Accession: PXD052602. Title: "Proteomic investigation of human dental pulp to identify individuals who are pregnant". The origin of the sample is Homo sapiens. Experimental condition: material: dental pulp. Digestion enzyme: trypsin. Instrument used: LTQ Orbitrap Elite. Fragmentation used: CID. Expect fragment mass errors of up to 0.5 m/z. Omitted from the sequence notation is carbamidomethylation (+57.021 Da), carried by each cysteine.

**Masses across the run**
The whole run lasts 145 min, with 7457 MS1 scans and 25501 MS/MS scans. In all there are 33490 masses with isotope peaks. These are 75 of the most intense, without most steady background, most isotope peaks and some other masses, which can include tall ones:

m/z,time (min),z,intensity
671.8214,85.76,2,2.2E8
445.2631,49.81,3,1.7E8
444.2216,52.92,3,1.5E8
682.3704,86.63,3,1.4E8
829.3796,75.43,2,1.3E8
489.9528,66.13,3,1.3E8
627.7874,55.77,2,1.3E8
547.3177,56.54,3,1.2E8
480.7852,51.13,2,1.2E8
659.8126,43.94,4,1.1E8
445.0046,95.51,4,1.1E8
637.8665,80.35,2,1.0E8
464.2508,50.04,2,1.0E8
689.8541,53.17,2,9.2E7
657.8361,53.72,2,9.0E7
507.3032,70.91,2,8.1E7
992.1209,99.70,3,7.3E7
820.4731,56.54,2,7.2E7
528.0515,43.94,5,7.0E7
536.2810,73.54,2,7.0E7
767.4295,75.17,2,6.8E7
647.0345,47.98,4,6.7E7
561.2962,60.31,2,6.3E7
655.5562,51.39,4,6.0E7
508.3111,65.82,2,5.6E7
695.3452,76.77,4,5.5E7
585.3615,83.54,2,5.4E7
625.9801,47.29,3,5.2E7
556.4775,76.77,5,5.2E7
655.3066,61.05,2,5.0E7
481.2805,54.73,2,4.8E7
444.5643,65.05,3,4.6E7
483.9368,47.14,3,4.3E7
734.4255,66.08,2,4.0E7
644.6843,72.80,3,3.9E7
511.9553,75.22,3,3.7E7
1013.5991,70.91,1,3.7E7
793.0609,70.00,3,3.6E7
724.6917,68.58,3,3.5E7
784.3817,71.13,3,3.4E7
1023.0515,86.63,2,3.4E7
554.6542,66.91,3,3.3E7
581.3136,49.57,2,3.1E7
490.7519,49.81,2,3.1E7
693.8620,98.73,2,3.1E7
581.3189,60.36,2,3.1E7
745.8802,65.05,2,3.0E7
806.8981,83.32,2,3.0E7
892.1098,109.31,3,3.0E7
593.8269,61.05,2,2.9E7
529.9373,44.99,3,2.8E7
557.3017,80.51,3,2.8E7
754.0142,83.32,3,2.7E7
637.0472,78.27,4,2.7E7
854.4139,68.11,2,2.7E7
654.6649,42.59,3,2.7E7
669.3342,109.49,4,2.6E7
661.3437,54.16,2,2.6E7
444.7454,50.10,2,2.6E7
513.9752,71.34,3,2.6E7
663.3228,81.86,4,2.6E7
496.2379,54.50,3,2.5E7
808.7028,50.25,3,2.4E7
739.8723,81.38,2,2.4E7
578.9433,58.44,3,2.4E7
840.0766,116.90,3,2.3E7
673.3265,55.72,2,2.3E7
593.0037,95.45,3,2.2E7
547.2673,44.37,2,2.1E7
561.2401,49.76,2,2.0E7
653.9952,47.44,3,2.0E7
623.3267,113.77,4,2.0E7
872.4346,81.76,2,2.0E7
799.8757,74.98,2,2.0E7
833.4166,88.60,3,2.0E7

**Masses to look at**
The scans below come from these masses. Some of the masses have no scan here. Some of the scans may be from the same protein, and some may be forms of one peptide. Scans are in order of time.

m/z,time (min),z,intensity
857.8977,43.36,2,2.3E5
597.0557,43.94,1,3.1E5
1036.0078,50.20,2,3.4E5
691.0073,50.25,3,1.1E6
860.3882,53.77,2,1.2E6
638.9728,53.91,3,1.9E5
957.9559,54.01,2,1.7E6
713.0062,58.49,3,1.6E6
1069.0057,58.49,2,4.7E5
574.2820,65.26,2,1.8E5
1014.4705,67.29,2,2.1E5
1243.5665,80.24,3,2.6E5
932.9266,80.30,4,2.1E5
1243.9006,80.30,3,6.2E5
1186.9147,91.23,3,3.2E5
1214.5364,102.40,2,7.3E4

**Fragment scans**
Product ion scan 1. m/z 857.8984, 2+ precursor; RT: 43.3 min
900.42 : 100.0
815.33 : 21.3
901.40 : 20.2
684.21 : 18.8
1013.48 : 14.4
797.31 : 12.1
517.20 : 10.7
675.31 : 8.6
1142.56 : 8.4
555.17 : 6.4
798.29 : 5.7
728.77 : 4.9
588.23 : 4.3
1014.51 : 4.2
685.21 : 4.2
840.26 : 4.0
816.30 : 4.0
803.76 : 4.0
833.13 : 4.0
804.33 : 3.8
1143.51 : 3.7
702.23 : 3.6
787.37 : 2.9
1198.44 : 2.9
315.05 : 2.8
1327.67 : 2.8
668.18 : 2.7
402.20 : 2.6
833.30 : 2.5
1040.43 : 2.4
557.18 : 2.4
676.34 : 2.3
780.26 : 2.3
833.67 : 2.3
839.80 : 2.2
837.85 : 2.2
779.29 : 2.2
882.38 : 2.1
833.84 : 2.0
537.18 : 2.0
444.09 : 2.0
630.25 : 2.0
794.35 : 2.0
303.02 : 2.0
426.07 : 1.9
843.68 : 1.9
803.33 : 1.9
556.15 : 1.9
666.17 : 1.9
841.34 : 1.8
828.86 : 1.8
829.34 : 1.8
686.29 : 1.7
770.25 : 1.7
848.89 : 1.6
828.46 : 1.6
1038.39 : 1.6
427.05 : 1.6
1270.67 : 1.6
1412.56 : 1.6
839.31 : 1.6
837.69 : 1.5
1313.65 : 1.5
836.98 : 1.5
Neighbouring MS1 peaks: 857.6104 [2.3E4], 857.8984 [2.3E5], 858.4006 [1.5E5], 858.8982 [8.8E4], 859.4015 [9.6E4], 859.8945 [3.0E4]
Candidate: EEEGQELPQSADVQR
Confidence in the match: 99%
Competing matches: nothing close
From: Nestin (NES, P48681)
Peak assignments: 900.42 y8 | 815.33 b7 | 901.40 y8 iso1 | 684.21 b6-H2O | 1013.48 y9 | 797.31 b7-H2O | 517.20 y4 | 675.31 y6 | 1142.56 y10 | 555.17 b5-H2O | 728.77 y13++ | 588.23 y5 | 1014.51 y9 iso1 | 816.30 b7 iso1 | 1143.51 y10 iso1 | 702.23 b6 | 787.37 a7 | 1198.44 b11 | 1327.67 y12 | 402.20 y3 | 1040.43 b9 | 676.34 y6 iso1 | 882.38 y8-H2O | 1412.56 b13

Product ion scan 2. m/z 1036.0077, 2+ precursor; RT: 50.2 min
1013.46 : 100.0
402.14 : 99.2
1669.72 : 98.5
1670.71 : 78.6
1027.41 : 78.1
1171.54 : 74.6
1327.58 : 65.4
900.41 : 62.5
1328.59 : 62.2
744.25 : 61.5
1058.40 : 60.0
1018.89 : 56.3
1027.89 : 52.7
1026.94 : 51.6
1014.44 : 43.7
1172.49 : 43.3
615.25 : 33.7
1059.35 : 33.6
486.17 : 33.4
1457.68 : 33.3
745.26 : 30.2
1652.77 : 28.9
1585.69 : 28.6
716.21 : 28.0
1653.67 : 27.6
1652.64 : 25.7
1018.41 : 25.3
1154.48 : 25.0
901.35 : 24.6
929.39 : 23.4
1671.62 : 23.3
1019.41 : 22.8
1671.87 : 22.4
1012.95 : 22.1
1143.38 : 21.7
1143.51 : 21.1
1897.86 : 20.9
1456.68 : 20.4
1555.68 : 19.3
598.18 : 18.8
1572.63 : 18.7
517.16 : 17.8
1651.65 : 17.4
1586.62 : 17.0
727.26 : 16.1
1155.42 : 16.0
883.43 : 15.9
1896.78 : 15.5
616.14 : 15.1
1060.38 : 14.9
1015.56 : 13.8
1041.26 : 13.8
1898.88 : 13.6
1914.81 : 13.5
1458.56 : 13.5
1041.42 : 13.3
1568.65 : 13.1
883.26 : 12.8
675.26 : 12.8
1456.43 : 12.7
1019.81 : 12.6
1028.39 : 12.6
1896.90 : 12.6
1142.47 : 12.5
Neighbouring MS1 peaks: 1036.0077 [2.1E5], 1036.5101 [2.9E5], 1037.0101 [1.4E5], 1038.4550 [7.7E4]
Against scan 1, this peptide measures about 356.22 Da heavier. Recurring here: that scan's y3, y4, y6, y8, y9, y10 and y12. Shifted by that mass: that scan's b6 to 1058.40 (b9 here), b7 to 1171.54 (b10 here).
Candidate: RSLEEEGQELPQSADVQR
Confidence in the match: 99%
Competing matches: nothing close
From: Nestin (NES, P48681)
Peak assignments: 1013.46 y9 | 402.14 y3 | 1669.72 b15 | 1670.71 b15 iso1 | 1027.41 p-H2O++ | 1171.54 b10 | 1327.58 y12 | 900.41 y8 | 1328.59 y12 iso1 | 744.25 b6 | 1058.40 b9 | 1027.89 p-NH3++ | 1014.44 y9 iso1 | 1172.49 b10 iso1 | 615.25 b5 | 1059.35 b9 iso1 | 486.17 b4 | 745.26 b6 iso1 | 1652.77 b15-NH3 | 1585.69 y14 | 716.21 a6 | 1653.67 b15-NH3 iso1 | 1154.48 b10-NH3 | 929.39 b8 | 1143.51 a10 | 1897.86 y17-NH3 | 1456.68 y13 | 598.18 b5-NH3 | 517.16 y4 | 1651.65 b15-H2O | 1586.62 y14 iso1 | 727.26 b6-NH3 | 1155.42 b10-NH3 iso1 | 883.43 y8-NH3 | 1896.78 b17 | 616.14 b5 iso1 | 1898.88 y17-NH3 iso1 | 1914.81 y17 | 1041.42 b9-NH3 | 1568.65 y14-NH3 | 675.26 y6 | 1142.47 y10

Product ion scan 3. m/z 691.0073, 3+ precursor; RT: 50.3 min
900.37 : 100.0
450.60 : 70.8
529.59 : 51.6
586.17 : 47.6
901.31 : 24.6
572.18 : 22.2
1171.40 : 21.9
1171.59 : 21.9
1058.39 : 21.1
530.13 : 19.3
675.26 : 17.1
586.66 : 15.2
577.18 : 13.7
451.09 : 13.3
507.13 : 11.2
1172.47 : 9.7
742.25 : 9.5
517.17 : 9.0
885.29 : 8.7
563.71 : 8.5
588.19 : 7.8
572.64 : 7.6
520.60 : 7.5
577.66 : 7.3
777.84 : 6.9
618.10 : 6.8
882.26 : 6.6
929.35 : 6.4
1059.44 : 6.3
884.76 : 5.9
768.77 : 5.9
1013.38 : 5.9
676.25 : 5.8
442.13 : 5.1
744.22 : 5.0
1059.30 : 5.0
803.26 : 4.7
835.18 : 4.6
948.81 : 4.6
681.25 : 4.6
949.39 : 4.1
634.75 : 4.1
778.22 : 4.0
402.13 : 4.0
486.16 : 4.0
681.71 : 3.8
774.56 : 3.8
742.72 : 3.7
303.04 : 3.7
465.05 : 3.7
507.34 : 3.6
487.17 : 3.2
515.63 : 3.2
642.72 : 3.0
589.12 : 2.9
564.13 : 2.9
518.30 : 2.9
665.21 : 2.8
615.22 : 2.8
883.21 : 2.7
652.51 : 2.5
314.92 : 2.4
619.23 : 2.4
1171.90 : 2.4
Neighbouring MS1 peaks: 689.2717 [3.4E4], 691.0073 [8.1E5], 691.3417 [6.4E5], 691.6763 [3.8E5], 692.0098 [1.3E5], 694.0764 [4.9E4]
The same neutral mass as scan 2, in a different charge state and at about the same time. Shared peaks include that scan's b8, b9, b10, y3, y4, y6, y8 and y9.
Candidate: RSLEEEGQELPQSADVQR
Confidence in the match: 99%
Competing matches: nothing close
From: Nestin (NES, P48681)
Peak assignments: 900.37 y8 | 450.60 y8++ | 529.59 b9++ | 586.17 b10++ | 901.31 y8 iso1 | 572.18 y10++ | 1171.40 b10 | 1058.39 b9 | 675.26 y6 | 577.18 b10-H2O++ | 507.13 y9++ | 742.25 b13++ | 517.17 y4 | 885.29 b16++ | 588.19 y5 | 777.84 b14++ | 929.35 b8 | 1013.38 y9 | 676.25 y6 iso1 | 744.22 b6 | 1059.30 b9 iso1 | 803.26 y7 | 634.75 b11++ | 402.13 y3 | 486.16 b4 | 303.04 y2 | 589.12 y5 iso1 | 518.30 y4 iso1 | 615.22 b5

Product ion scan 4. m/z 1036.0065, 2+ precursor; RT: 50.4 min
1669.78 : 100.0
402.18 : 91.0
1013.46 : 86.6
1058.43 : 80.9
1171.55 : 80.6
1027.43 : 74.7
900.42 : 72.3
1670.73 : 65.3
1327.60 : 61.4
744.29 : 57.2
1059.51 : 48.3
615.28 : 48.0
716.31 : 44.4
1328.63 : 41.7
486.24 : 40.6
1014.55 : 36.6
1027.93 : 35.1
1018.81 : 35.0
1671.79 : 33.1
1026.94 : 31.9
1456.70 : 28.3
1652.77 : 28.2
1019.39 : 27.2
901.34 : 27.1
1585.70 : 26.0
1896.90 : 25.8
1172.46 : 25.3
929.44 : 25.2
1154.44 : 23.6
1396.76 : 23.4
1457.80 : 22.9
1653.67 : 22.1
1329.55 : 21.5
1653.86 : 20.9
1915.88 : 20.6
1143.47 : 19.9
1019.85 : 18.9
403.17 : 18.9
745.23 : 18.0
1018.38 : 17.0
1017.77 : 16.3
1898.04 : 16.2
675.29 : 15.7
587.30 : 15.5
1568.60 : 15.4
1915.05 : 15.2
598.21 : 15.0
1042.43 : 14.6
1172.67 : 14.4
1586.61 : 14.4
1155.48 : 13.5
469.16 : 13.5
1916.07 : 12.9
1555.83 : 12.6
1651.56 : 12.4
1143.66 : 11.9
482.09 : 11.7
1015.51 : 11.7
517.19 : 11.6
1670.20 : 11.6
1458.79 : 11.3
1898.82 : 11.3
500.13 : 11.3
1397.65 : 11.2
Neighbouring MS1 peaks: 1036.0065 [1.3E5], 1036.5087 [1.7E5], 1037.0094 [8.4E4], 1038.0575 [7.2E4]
The same neutral mass as scan 3, at another charge and at about the same time. Recurring here: that scan's b8, b9, b10, y3, y4, y6, y8 and y9.
Candidate: RSLEEEGQELPQSADVQR
Confidence in the match: 99%
Competing matches: nothing close
From: Nestin (NES, P48681)
Peak assignments: 1669.78 b15 | 402.18 y3 | 1013.46 y9 | 1058.43 b9 | 1171.55 b10 | 1027.43 p-H2O++ | 900.42 y8 | 1327.60 y12 | 744.29 b6 | 1059.51 b9 iso1 | 615.28 b5 | 716.31 a6 | 1328.63 y12 iso1 | 486.24 b4 | 1014.55 y9 iso1 | 1027.93 p-NH3++ | 1456.70 y13 | 1652.77 b15-NH3 | 901.34 y8 iso1 | 1585.70 y14 | 1896.90 b17 | 1172.46 b10 iso1 | 929.44 b8 | 1154.44 b10-NH3 | 1396.76 b12 | 1457.80 y13 iso1 | 1653.67 b15-NH3 iso1 | 403.17 y3 iso1 | 745.23 b6 iso1 | 1898.04 b17 iso1 | 675.29 y6 | 587.30 a5 | 1568.60 y14-NH3 | 598.21 b5-NH3 | 1586.61 y14 iso1 | 1155.48 b10-NH3 iso1 | 469.16 b4-NH3 | 517.19 y4 | 500.13 y4-NH3 | 1397.65 b12 iso1

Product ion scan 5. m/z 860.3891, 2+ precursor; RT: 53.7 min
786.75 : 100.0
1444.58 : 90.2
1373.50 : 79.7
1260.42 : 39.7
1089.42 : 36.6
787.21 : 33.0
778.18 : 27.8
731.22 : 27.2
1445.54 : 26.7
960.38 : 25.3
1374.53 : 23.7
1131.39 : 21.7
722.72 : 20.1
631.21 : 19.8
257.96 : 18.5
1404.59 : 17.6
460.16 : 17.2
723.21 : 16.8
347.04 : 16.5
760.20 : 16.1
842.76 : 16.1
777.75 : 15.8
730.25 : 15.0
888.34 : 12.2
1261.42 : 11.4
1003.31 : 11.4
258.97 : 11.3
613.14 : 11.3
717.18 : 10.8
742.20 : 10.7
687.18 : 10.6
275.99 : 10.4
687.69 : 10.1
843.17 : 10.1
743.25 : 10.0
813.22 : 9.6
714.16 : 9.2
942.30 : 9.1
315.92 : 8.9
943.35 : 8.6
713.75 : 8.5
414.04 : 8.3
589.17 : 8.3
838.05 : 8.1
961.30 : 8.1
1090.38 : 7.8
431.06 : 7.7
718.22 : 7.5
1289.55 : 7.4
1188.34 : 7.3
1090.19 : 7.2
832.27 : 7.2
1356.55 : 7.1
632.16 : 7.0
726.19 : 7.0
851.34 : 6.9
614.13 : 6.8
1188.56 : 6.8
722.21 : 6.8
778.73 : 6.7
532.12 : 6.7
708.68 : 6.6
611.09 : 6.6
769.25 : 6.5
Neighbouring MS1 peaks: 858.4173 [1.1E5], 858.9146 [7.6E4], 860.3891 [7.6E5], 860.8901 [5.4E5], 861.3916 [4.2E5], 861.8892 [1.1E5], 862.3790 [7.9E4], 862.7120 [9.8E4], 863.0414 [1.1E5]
Candidate: WEDTVEKDQELAQE
Confidence in the match: 99%
Competing matches: nothing close
From: Nestin (NES, P48681)
Peak assignments: 786.75 b13++ | 1444.58 b12 | 1373.50 b11 | 1260.42 b10 | 1089.42 y9 | 1445.54 b12 iso1 | 960.38 y8 | 1374.53 b11 iso1 | 1131.39 b9 | 722.72 b12++ | 631.21 b5 | 1404.59 y12 | 460.16 y4 | 347.04 y3 | 760.20 b6 | 888.34 b7 | 1261.42 b10 iso1 | 1003.31 b8 | 613.14 b5-H2O | 717.18 y6 | 742.20 b6-H2O | 275.99 y2 | 315.92 b2 | 414.04 b3-NH3 | 589.17 y5 | 961.30 y8 iso1 | 431.06 b3 | 1289.55 y11 | 832.27 y7 | 1356.55 b11-NH3 | 632.16 b5 iso1 | 851.34 p-H2O++ | 1188.56 y10 | 532.12 b4

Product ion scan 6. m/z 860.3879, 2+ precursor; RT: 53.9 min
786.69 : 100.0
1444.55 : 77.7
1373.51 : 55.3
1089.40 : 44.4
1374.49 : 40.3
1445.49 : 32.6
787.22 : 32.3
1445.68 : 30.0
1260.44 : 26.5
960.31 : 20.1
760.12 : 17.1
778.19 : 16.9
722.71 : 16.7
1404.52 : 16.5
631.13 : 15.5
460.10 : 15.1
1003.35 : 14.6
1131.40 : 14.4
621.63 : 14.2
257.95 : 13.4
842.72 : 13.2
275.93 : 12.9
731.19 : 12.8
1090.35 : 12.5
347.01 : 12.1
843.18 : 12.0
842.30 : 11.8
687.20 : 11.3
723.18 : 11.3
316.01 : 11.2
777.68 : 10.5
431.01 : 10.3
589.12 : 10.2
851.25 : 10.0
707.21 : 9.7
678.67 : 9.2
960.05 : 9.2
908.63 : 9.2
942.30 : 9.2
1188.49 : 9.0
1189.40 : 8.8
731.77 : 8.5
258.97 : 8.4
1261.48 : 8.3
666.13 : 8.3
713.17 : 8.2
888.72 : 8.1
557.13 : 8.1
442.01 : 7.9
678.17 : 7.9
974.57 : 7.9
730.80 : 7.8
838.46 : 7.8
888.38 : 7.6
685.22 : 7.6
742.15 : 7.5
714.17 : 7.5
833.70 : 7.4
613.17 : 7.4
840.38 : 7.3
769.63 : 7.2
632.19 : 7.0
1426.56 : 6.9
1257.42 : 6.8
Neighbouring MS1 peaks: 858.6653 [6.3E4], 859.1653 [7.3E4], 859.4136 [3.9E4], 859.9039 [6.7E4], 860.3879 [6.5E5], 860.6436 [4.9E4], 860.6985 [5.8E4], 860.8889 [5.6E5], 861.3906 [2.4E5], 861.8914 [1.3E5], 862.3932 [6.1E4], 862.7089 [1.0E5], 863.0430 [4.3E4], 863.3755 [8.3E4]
The same precursor as scan 5 and at about the same time. The peaks in common include scan 5's y2, y3, y4, y5, y8, y9, y10 and y12.
Candidate: WEDTVEKDQELAQE
Confidence in the match: 99%
Competing matches: nothing close
From: Nestin (NES, P48681)
Peak assignments: 786.69 b13++ | 1444.55 b12 | 1373.51 b11 | 1089.40 y9 | 1374.49 b11 iso1 | 1445.49 b12 iso1 | 1260.44 b10 | 960.31 y8 | 760.12 b6 | 722.71 b12++ | 1404.52 y12 | 631.13 b5 | 460.10 y4 | 1003.35 b8 | 1131.40 b9 | 257.95 y2-H2O | 275.93 y2 | 1090.35 y9 iso1 | 347.01 y3 | 687.20 b11++ | 316.01 b2 | 431.01 b3 | 589.12 y5 | 851.25 p-H2O++ | 942.30 y8-H2O | 1188.49 y10 | 1261.48 b10 iso1 | 442.01 y4-H2O | 678.17 b11-H2O++ | 888.38 b7 | 742.15 b6-H2O | 613.17 b5-H2O | 632.19 b5 iso1 | 1426.56 b12-H2O

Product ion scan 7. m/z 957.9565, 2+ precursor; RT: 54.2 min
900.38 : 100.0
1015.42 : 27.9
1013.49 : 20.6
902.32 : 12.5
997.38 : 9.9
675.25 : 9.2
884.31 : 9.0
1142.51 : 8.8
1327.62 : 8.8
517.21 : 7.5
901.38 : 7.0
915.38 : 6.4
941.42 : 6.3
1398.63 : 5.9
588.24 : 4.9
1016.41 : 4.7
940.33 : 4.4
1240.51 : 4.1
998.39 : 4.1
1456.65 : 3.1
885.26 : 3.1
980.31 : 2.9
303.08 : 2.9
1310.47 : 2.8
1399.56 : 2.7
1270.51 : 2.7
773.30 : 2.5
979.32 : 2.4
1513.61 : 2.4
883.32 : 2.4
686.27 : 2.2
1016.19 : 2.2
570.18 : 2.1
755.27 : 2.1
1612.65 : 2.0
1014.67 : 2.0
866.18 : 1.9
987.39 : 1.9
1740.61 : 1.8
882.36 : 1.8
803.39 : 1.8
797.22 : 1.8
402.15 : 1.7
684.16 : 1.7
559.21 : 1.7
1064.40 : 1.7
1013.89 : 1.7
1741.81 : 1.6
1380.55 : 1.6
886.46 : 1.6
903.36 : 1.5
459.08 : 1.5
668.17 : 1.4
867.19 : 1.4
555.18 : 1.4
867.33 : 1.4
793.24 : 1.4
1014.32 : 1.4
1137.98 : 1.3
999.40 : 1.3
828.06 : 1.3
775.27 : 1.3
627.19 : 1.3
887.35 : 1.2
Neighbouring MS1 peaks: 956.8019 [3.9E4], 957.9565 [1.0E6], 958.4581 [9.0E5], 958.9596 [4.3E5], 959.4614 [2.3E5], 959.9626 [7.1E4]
Compared with scan 4, the neutral mass is about 156.10 Da lighter. The peaks in common include scan 4's y3, y4, y6, y8, y9, y12 and y13. Shifted by that mass: that scan's b8 to 773.30 (b7 here), b9 to 902.32 (b8 here), b10 to 1015.42 (b9 here), b12 to 1240.51 (b11 here), b15 to 1513.61 (b14 here).
Candidate: SLEEEGQELPQSADVQR
Confidence in the match: 99%
Competing matches: nothing close
From: Nestin (NES, P48681)
Peak assignments: 900.38 y8 | 1015.42 b9 | 1013.49 y9 | 902.32 b8 | 997.38 b9-H2O | 675.25 y6 | 884.31 b8-H2O | 1142.51 y10 | 1327.62 y12 | 517.21 y4 | 901.38 y8 iso1 | 1398.63 b13 | 1240.51 b11 | 1456.65 y13 | 303.08 y2 | 1310.47 b12-NH3 | 1399.56 b13 iso1 | 1270.51 y11 | 773.30 b7 | 1513.61 b14 | 883.32 y8-NH3 | 570.18 b5-H2O | 755.27 b7-H2O | 1612.65 b15 | 803.39 y7 | 402.15 y3 | 1380.55 b13-H2O | 903.36 b8 iso1

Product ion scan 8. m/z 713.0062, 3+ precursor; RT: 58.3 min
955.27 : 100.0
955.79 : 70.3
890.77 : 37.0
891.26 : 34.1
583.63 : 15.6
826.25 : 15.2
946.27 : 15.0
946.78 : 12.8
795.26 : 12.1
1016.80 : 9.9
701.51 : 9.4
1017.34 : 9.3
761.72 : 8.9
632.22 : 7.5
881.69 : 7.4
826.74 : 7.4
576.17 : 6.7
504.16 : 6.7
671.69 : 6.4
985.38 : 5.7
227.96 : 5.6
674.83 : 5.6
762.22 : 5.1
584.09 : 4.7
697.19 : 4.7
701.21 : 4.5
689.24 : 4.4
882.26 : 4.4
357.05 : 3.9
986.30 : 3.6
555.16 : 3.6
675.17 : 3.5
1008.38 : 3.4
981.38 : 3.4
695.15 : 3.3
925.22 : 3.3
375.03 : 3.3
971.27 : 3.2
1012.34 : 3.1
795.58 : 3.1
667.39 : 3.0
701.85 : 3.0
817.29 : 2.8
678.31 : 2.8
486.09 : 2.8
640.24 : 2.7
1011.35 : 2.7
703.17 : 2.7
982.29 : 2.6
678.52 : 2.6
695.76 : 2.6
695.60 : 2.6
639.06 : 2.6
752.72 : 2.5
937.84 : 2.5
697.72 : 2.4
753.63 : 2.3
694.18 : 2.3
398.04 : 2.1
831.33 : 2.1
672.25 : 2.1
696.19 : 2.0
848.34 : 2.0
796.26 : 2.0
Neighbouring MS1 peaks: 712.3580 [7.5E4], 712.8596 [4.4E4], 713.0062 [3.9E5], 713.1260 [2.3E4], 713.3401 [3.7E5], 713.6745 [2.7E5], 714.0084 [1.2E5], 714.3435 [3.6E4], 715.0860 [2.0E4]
Candidate: NLEEEENLGKGEYQESLR
Confidence in the match: 99%
Competing matches: nothing close
From: Nestin (NES, P48681)
Peak assignments: 955.27 y16++ | 890.77 y15++ | 583.63 y10++ | 826.25 y14++ | 946.27 y16-H2O++ | 795.26 y6 | 761.72 y13++ | 632.22 y5 | 504.16 y4 | 227.96 b2 | 555.16 y9++ | 981.38 y8 | 375.03 y3 | 971.27 b8 | 640.24 y11++ | 982.29 y8 iso1

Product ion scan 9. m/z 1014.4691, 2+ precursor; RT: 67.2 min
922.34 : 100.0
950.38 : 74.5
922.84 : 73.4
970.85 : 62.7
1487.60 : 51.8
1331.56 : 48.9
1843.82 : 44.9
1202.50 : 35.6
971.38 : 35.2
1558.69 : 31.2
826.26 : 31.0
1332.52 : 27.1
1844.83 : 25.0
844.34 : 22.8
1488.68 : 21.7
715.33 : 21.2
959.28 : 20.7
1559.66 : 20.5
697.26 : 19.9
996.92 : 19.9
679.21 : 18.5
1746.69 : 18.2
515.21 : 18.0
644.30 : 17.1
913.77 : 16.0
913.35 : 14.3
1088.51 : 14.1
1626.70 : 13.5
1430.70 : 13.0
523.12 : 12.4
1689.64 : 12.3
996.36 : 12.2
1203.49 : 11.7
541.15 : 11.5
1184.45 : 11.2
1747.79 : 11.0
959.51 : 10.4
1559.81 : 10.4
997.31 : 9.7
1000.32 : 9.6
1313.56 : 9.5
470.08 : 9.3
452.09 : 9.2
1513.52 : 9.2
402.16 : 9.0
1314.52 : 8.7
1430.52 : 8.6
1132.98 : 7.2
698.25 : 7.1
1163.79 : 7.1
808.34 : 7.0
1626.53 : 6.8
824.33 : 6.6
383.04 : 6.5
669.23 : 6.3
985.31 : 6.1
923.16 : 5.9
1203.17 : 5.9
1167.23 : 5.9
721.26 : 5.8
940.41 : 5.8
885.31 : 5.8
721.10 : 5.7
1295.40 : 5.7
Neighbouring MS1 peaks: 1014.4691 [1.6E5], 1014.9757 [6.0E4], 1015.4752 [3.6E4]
Candidate: SPPGMAGVENEDEAELNLR
Confidence in the match: 99%
Competing matches: nothing close
From: Nestin (NES, P48681)
Peak assignments: 922.84 y17++ | 970.85 y18++ | 1487.60 y13 | 1331.56 y11 | 1843.82 y17 | 1202.50 y10 | 1558.69 y14 | 826.26 b9 | 1332.52 y11 iso1 | 1844.83 y17 iso1 | 844.34 y7 | 1488.68 y13 iso1 | 715.33 y6 | 959.28 y8 | 1559.66 y14 iso1 | 697.26 b8 | 679.21 b8-H2O | 1746.69 y16 | 515.21 y4 | 644.30 y5 | 913.35 y17-H2O++ | 1088.51 y9 | 1626.70 b16 | 1430.70 y12 | 523.12 b6-H2O | 1689.64 y15 | 541.15 b6 | 1184.45 b12 | 1747.79 y16 iso1 | 1313.56 y11-H2O or b13 | 470.08 b5 | 452.09 b5-H2O | 1513.52 b15 | 402.16 y3 | 808.34 b9-H2O | 669.23 a8 | 940.41 b10 | 1295.40 b13-H2O

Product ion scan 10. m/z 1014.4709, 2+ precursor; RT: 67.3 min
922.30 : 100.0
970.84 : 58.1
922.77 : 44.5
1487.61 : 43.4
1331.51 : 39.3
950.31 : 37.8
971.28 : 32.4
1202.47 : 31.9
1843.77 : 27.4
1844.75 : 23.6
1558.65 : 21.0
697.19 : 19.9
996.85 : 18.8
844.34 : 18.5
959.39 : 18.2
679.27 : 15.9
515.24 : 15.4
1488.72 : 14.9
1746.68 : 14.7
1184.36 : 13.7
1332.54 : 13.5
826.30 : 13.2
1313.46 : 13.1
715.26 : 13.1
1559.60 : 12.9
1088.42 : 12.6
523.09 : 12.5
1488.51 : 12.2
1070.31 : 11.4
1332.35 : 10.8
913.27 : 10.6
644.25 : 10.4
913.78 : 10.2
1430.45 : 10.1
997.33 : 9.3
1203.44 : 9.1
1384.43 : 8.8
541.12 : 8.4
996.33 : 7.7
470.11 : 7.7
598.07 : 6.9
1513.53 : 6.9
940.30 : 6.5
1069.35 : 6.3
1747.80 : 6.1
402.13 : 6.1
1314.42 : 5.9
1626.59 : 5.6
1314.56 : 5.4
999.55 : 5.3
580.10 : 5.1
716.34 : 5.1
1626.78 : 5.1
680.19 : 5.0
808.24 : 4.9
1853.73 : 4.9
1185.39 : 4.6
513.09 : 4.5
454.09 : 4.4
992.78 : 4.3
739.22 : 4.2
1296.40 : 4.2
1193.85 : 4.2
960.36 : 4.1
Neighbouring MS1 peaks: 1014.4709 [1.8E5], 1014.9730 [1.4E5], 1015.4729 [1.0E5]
Same precursor as scan 9 and at about the same time. Shared peaks include scan 9's y11, y12, y13, y14, y16, y17, y17++ and y18++.
Candidate: SPPGMAGVENEDEAELNLR
Confidence in the match: 99%
Competing matches: nothing close
From: Nestin (NES, P48681)
Peak assignments: 970.84 y18++ | 922.77 y17++ | 1487.61 y13 | 1331.51 y11 | 1202.47 y10 | 1843.77 y17 | 1844.75 y17 iso1 | 1558.65 y14 | 697.19 b8 | 844.34 y7 | 959.39 y8 | 679.27 b8-H2O | 515.24 y4 | 1746.68 y16 | 1184.36 b12 | 826.30 b9 | 1313.46 b13 | 715.26 y6 | 1559.60 y14 iso1 | 1088.42 y9 | 523.09 b6-H2O | 1488.51 y13 iso1 | 1332.35 y11 iso1 | 644.25 y5 | 1430.45 y12 | 1203.44 y10 iso1 | 1384.43 b14 | 541.12 b6 | 470.11 b5 | 598.07 b7 | 1513.53 b15 | 940.30 b10 | 1069.35 b11 | 1747.80 y16 iso1 | 402.13 y3 | 1626.59 b16 | 580.10 b7-H2O | 716.34 y6 iso1 | 808.24 b9-H2O | 1853.73 b18 | 513.09 a6 | 1296.40 b13-NH3 | 960.36 y8 iso1

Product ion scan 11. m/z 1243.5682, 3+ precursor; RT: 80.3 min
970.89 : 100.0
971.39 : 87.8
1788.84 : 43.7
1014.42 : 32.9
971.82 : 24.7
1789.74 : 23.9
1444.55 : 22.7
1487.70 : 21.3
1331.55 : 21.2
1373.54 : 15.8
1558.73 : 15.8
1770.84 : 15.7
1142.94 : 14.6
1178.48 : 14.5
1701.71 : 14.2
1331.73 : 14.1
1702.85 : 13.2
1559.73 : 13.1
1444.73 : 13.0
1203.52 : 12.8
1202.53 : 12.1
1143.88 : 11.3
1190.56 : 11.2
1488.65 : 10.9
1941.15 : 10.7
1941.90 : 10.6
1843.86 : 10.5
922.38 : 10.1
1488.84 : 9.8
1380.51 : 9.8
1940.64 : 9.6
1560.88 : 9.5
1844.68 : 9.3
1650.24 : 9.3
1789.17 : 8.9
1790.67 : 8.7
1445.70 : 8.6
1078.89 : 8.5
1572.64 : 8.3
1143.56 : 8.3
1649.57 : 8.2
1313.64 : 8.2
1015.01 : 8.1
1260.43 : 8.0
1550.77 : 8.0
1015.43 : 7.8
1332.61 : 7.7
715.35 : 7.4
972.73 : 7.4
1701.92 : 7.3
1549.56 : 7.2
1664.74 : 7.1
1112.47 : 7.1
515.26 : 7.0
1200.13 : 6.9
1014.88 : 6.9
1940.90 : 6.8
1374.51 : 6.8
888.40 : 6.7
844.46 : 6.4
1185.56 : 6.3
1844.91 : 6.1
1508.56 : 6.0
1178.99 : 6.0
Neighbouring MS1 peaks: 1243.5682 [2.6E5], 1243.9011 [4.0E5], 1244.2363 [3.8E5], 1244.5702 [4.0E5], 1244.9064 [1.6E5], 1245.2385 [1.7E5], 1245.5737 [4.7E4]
Compared with scan 10, the neutral mass is about 1700.76 Da heavier. Recurring here: scan 10's y7, y10, y11, y13, y14, y17, y17++ and y18++.
Candidate: WEDTVEKDQELAQESPPGMAGVENEDEAELNLR
Confidence in the match: 99%
Competing matches: nothing close
From: Nestin (NES, P48681)
Peak assignments: 970.89 y18++ | 1788.84 b15 | 1014.42 y19++ | 1444.55 b12 | 1487.70 y13 | 1331.55 y11 | 1373.54 b11 | 1558.73 y14 | 1770.84 b15-H2O | 1142.94 y21++ | 1178.48 y22++ | 1701.71 b14 | 1559.73 y14 iso1 | 1202.53 y10 | 1190.56 b22-H2O++ | 1488.65 y13 iso1 | 1941.15 y18 | 1843.86 y17 | 922.38 y17++ | 1844.68 y17 iso1 | 1650.24 y30++ | 1078.89 y20++ | 1572.64 b13 | 1313.64 y11-H2O | 1260.43 b10 | 715.35 y6 | 1549.56 y28++ | 1112.47 b20-H2O++ | 515.26 y4 | 1374.51 b11 iso1 | 888.40 b7 | 844.46 y7 | 1185.56 y10-NH3

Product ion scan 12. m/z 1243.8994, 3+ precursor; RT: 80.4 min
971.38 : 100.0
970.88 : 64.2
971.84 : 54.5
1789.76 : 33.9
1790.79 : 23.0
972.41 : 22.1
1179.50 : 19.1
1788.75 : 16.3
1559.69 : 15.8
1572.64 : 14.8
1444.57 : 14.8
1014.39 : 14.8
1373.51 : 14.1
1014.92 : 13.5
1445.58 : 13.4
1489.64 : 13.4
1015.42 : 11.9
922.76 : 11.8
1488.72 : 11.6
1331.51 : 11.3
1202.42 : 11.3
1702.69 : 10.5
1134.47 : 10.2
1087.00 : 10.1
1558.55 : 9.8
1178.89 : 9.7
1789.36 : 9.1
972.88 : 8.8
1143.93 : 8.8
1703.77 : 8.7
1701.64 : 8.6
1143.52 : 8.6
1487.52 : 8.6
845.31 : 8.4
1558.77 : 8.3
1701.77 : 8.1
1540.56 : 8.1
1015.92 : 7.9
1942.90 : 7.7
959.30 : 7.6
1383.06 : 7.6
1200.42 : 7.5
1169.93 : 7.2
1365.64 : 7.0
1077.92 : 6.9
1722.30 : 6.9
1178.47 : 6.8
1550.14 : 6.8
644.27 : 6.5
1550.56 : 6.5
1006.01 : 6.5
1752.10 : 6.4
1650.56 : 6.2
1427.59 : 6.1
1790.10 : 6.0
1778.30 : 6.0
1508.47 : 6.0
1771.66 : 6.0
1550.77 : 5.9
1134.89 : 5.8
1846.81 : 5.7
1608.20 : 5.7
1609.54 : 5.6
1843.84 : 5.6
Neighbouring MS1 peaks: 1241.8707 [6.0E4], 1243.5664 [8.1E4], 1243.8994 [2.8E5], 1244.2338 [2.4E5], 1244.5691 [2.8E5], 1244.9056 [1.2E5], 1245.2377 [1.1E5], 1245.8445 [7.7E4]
Candidate: WEDTVEKDQELAQESPPGMAGVENEDEAELNLR isolated at M+1
Confidence in the match: 30%
Competing matches: WEDTVEKDQELAQ[Deamidated]ESPPGMAGVENEDEAELNLR (confidence 25%); WEDTVEKDQELAQESPPGMAGVEN[Deamidated]EDEAELNLR (confidence 5%); anything else (confidence 40%)
From: Nestin (NES, P48681), if the peptide is right
Peak assignments (first sequence): 971.38 y18++ | 1788.75 b15 | 1572.64 b13 | 1444.57 b12 | 1014.39 y19++ | 1373.51 b11 | 1445.58 b12 iso1 | 922.76 y17++ | 1331.51 y11 | 1202.42 y10 | 1134.47 y21-NH3++ or y21-H2O++ | 1558.55 y14 | 1178.89 y22++ | 1701.64 b14 | 1143.52 y21++ | 1487.52 y13 | 845.31 y15++ | 1540.56 y14-H2O or y28-H2O++ | 959.30 y8 | 1550.14 y28++ | 644.27 y5 | 1427.59 b12-NH3 | 1843.84 y17

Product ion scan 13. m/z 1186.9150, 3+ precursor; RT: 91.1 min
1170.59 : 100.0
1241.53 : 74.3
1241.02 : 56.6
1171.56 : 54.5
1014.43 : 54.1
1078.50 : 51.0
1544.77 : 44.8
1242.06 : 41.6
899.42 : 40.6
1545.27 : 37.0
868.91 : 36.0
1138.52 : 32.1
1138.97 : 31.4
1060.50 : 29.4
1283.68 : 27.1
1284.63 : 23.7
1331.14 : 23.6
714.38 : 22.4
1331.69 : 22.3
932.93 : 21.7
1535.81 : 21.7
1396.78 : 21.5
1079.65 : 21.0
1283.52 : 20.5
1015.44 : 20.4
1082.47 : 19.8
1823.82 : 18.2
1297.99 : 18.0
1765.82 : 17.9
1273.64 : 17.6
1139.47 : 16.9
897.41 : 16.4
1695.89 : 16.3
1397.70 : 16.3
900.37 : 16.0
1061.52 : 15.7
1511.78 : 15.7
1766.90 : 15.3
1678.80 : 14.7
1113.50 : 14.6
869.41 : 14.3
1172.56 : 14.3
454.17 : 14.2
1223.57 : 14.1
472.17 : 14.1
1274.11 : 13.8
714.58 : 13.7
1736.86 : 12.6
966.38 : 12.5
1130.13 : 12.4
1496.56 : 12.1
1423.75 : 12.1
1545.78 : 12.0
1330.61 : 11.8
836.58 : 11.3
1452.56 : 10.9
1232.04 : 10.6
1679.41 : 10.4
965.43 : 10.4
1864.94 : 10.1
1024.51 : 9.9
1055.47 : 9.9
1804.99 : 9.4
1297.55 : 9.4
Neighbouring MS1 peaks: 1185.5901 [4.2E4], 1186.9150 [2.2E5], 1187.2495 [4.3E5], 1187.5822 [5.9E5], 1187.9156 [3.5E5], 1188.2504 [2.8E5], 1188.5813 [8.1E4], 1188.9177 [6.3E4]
Candidate: EDKVPGPLEIPSGMEDAGPGADIIGVN[Deamidated]GQGPNLEGK
Confidence in the match: 85%
Competing matches: anything else (confidence 15%)
From: Nestin (NES, P48681)
Peak assignments: 1170.59 y12 | 1241.53 y26++ | 1171.56 y12 iso1 | 1014.43 y10 | 1078.50 b10 | 899.42 y9 | 868.91 y18++ | 1138.52 b23++ | 1060.50 b10-H2O | 1283.68 y13 | 1284.63 y13 iso1 | 1331.14 b27++ | 714.38 y7 | 932.93 y20++ | 1396.78 y14 | 1079.65 b10 iso1 | 1015.44 y10 iso1 | 1082.47 b22++ | 1297.99 y27++ | 1765.82 b17 | 897.41 y19++ | 1397.70 y14 iso1 | 900.37 y9 iso1 | 1511.78 y15 | 1766.90 b17 iso1 | 1113.50 y11 | 454.17 b4-H2O | 1223.57 b25++ | 472.17 b4 | 1736.86 y18 | 836.58 b8 | 1232.04 y26-H2O++ | 965.43 b9 | 1864.94 y20 | 1024.51 b21++ | 1055.47 y22++

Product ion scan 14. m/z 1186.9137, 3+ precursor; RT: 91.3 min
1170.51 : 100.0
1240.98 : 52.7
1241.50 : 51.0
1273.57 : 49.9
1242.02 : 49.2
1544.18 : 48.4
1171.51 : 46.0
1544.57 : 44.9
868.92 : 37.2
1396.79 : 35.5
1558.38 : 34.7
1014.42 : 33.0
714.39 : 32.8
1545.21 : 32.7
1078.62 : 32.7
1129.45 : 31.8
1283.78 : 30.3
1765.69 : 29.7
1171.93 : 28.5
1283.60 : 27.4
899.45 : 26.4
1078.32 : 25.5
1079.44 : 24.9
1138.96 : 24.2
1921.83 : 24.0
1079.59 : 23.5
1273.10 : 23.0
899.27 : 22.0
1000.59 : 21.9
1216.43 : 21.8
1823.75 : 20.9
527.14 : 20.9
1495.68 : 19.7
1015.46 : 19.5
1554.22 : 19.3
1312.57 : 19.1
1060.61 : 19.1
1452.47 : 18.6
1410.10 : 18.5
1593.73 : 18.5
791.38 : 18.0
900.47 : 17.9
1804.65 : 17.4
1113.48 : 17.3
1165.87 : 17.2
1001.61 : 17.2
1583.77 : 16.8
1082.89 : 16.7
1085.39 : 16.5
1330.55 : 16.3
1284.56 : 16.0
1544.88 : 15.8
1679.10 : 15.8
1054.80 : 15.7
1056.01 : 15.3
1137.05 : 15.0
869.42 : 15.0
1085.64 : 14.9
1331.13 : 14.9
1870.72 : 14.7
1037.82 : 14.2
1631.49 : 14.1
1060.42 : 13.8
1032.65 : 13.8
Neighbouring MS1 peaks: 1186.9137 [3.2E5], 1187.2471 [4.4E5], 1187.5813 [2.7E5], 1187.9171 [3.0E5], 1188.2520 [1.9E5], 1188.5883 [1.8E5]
The same precursor as scan 13 and at about the same time. Shared peaks include that scan's y7, y9, y10, y11, y12, y13, y14 and y18++.
Candidate: EDKVPGPLEIPSGMEDAGPGADIIGVN[Deamidated]GQGPNLEGK
Confidence in the match: 85%
Competing matches: anything else (confidence 15%)
From: Nestin (NES, P48681)
Peak assignments: 1170.51 y12 | 1240.98 y26++ | 1273.57 b26++ | 1544.18 y32++ | 1171.51 y12 iso1 | 868.92 y18++ | 1396.79 y14 | 1014.42 y10 | 714.39 y7 | 1078.62 b10 | 1129.45 b23-H2O++ | 1283.78 y13 | 1765.69 b17 | 899.45 y9 | 1079.44 b10 iso1 | 1138.96 b23++ | 1495.68 y31++ | 1015.46 y10 iso1 | 1060.61 b10-H2O | 1593.73 y33++ | 900.47 y9 iso1 | 1113.48 y11 | 1330.55 b27++ | 1054.80 y22++

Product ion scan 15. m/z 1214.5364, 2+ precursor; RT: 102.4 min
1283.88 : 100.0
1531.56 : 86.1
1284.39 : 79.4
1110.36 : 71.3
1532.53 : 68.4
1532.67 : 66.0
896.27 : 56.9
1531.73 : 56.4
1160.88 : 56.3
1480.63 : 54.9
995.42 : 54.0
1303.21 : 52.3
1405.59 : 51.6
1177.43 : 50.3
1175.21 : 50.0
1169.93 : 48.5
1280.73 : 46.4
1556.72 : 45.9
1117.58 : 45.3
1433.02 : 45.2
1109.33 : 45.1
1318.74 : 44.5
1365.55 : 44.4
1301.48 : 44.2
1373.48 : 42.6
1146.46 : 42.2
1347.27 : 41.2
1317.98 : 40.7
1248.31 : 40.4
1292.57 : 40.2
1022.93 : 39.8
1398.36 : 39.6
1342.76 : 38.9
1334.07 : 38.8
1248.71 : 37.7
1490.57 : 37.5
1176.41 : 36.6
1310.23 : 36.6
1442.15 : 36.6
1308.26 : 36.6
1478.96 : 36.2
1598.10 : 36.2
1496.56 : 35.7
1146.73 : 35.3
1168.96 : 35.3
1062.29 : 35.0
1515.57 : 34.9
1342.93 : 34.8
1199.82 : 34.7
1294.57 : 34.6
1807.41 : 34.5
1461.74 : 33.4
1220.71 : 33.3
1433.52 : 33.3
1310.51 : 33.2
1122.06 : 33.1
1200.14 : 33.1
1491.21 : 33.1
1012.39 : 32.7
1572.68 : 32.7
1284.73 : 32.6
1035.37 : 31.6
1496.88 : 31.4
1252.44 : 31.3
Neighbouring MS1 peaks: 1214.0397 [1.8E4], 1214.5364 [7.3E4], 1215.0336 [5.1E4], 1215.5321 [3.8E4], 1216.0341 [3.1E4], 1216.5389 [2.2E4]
Candidate: VYINYYDMNAAN[Deamidated]VGWNNSTFA
Confidence in the match: 30%
Competing matches: VYIN[Deamidated]YYDMNAANVGWNNSTFA (confidence 25%); VYINYYDMN[Deamidated]AANVGWNNSTFA (confidence 25%); anything else (confidence 20%)
From: Macrophage migration inhibitory factor (MIF, P14174), if the peptide is right
Peak assignments (first sequence): 1110.36 y10 | 896.27 y8 | 995.42 y9 | 1062.29 b8 | 1433.52 b12 | 1252.44 y12

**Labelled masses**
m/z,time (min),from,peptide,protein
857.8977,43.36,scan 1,EEEGQELPQSADVQR,NES
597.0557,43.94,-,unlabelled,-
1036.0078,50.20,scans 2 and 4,RSLEEEGQELPQSADVQR,NES
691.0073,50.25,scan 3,RSLEEEGQELPQSADVQR,NES
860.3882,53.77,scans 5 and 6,WEDTVEKDQELAQE,NES
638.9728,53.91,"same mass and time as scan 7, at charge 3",SLEEEGQELPQSADVQR,NES
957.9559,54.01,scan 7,SLEEEGQELPQSADVQR,NES
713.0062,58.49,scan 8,NLEEEENLGKGEYQESLR,NES
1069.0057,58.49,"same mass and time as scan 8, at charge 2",NLEEEENLGKGEYQESLR,NES
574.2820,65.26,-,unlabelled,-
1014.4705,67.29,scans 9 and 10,SPPGMAGVENEDEAELNLR,NES
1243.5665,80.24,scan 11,WEDTVEKDQELAQESPPGMAGVENEDEAELNLR,NES
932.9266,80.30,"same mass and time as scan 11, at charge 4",WEDTVEKDQELAQESPPGMAGVENEDEAELNLR,NES
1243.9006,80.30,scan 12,WEDTVEKDQELAQESPPGMAGVENEDEAELNLR isolated at M+1 (only a guess),"NES, if the peptide is right"
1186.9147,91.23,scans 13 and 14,EDKVPGPLEIPSGMEDAGPGADIIGVN[Deamidated]GQGPNLEGK,NES
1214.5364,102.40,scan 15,VYINYYDMNAAN[Deamidated]VGWNNSTFA (only a guess),"MIF, if the peptide is right"

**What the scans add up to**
- Scans 1, 2, 3, 4, 5, 6, 7, 8, 9, 10, 11, 13 and 14: 8 peptides of Nestin (NES, P48681). These scans cover residues 916-983 and 1510-1545 of its 1621 residues. Scan 12 may belong here too.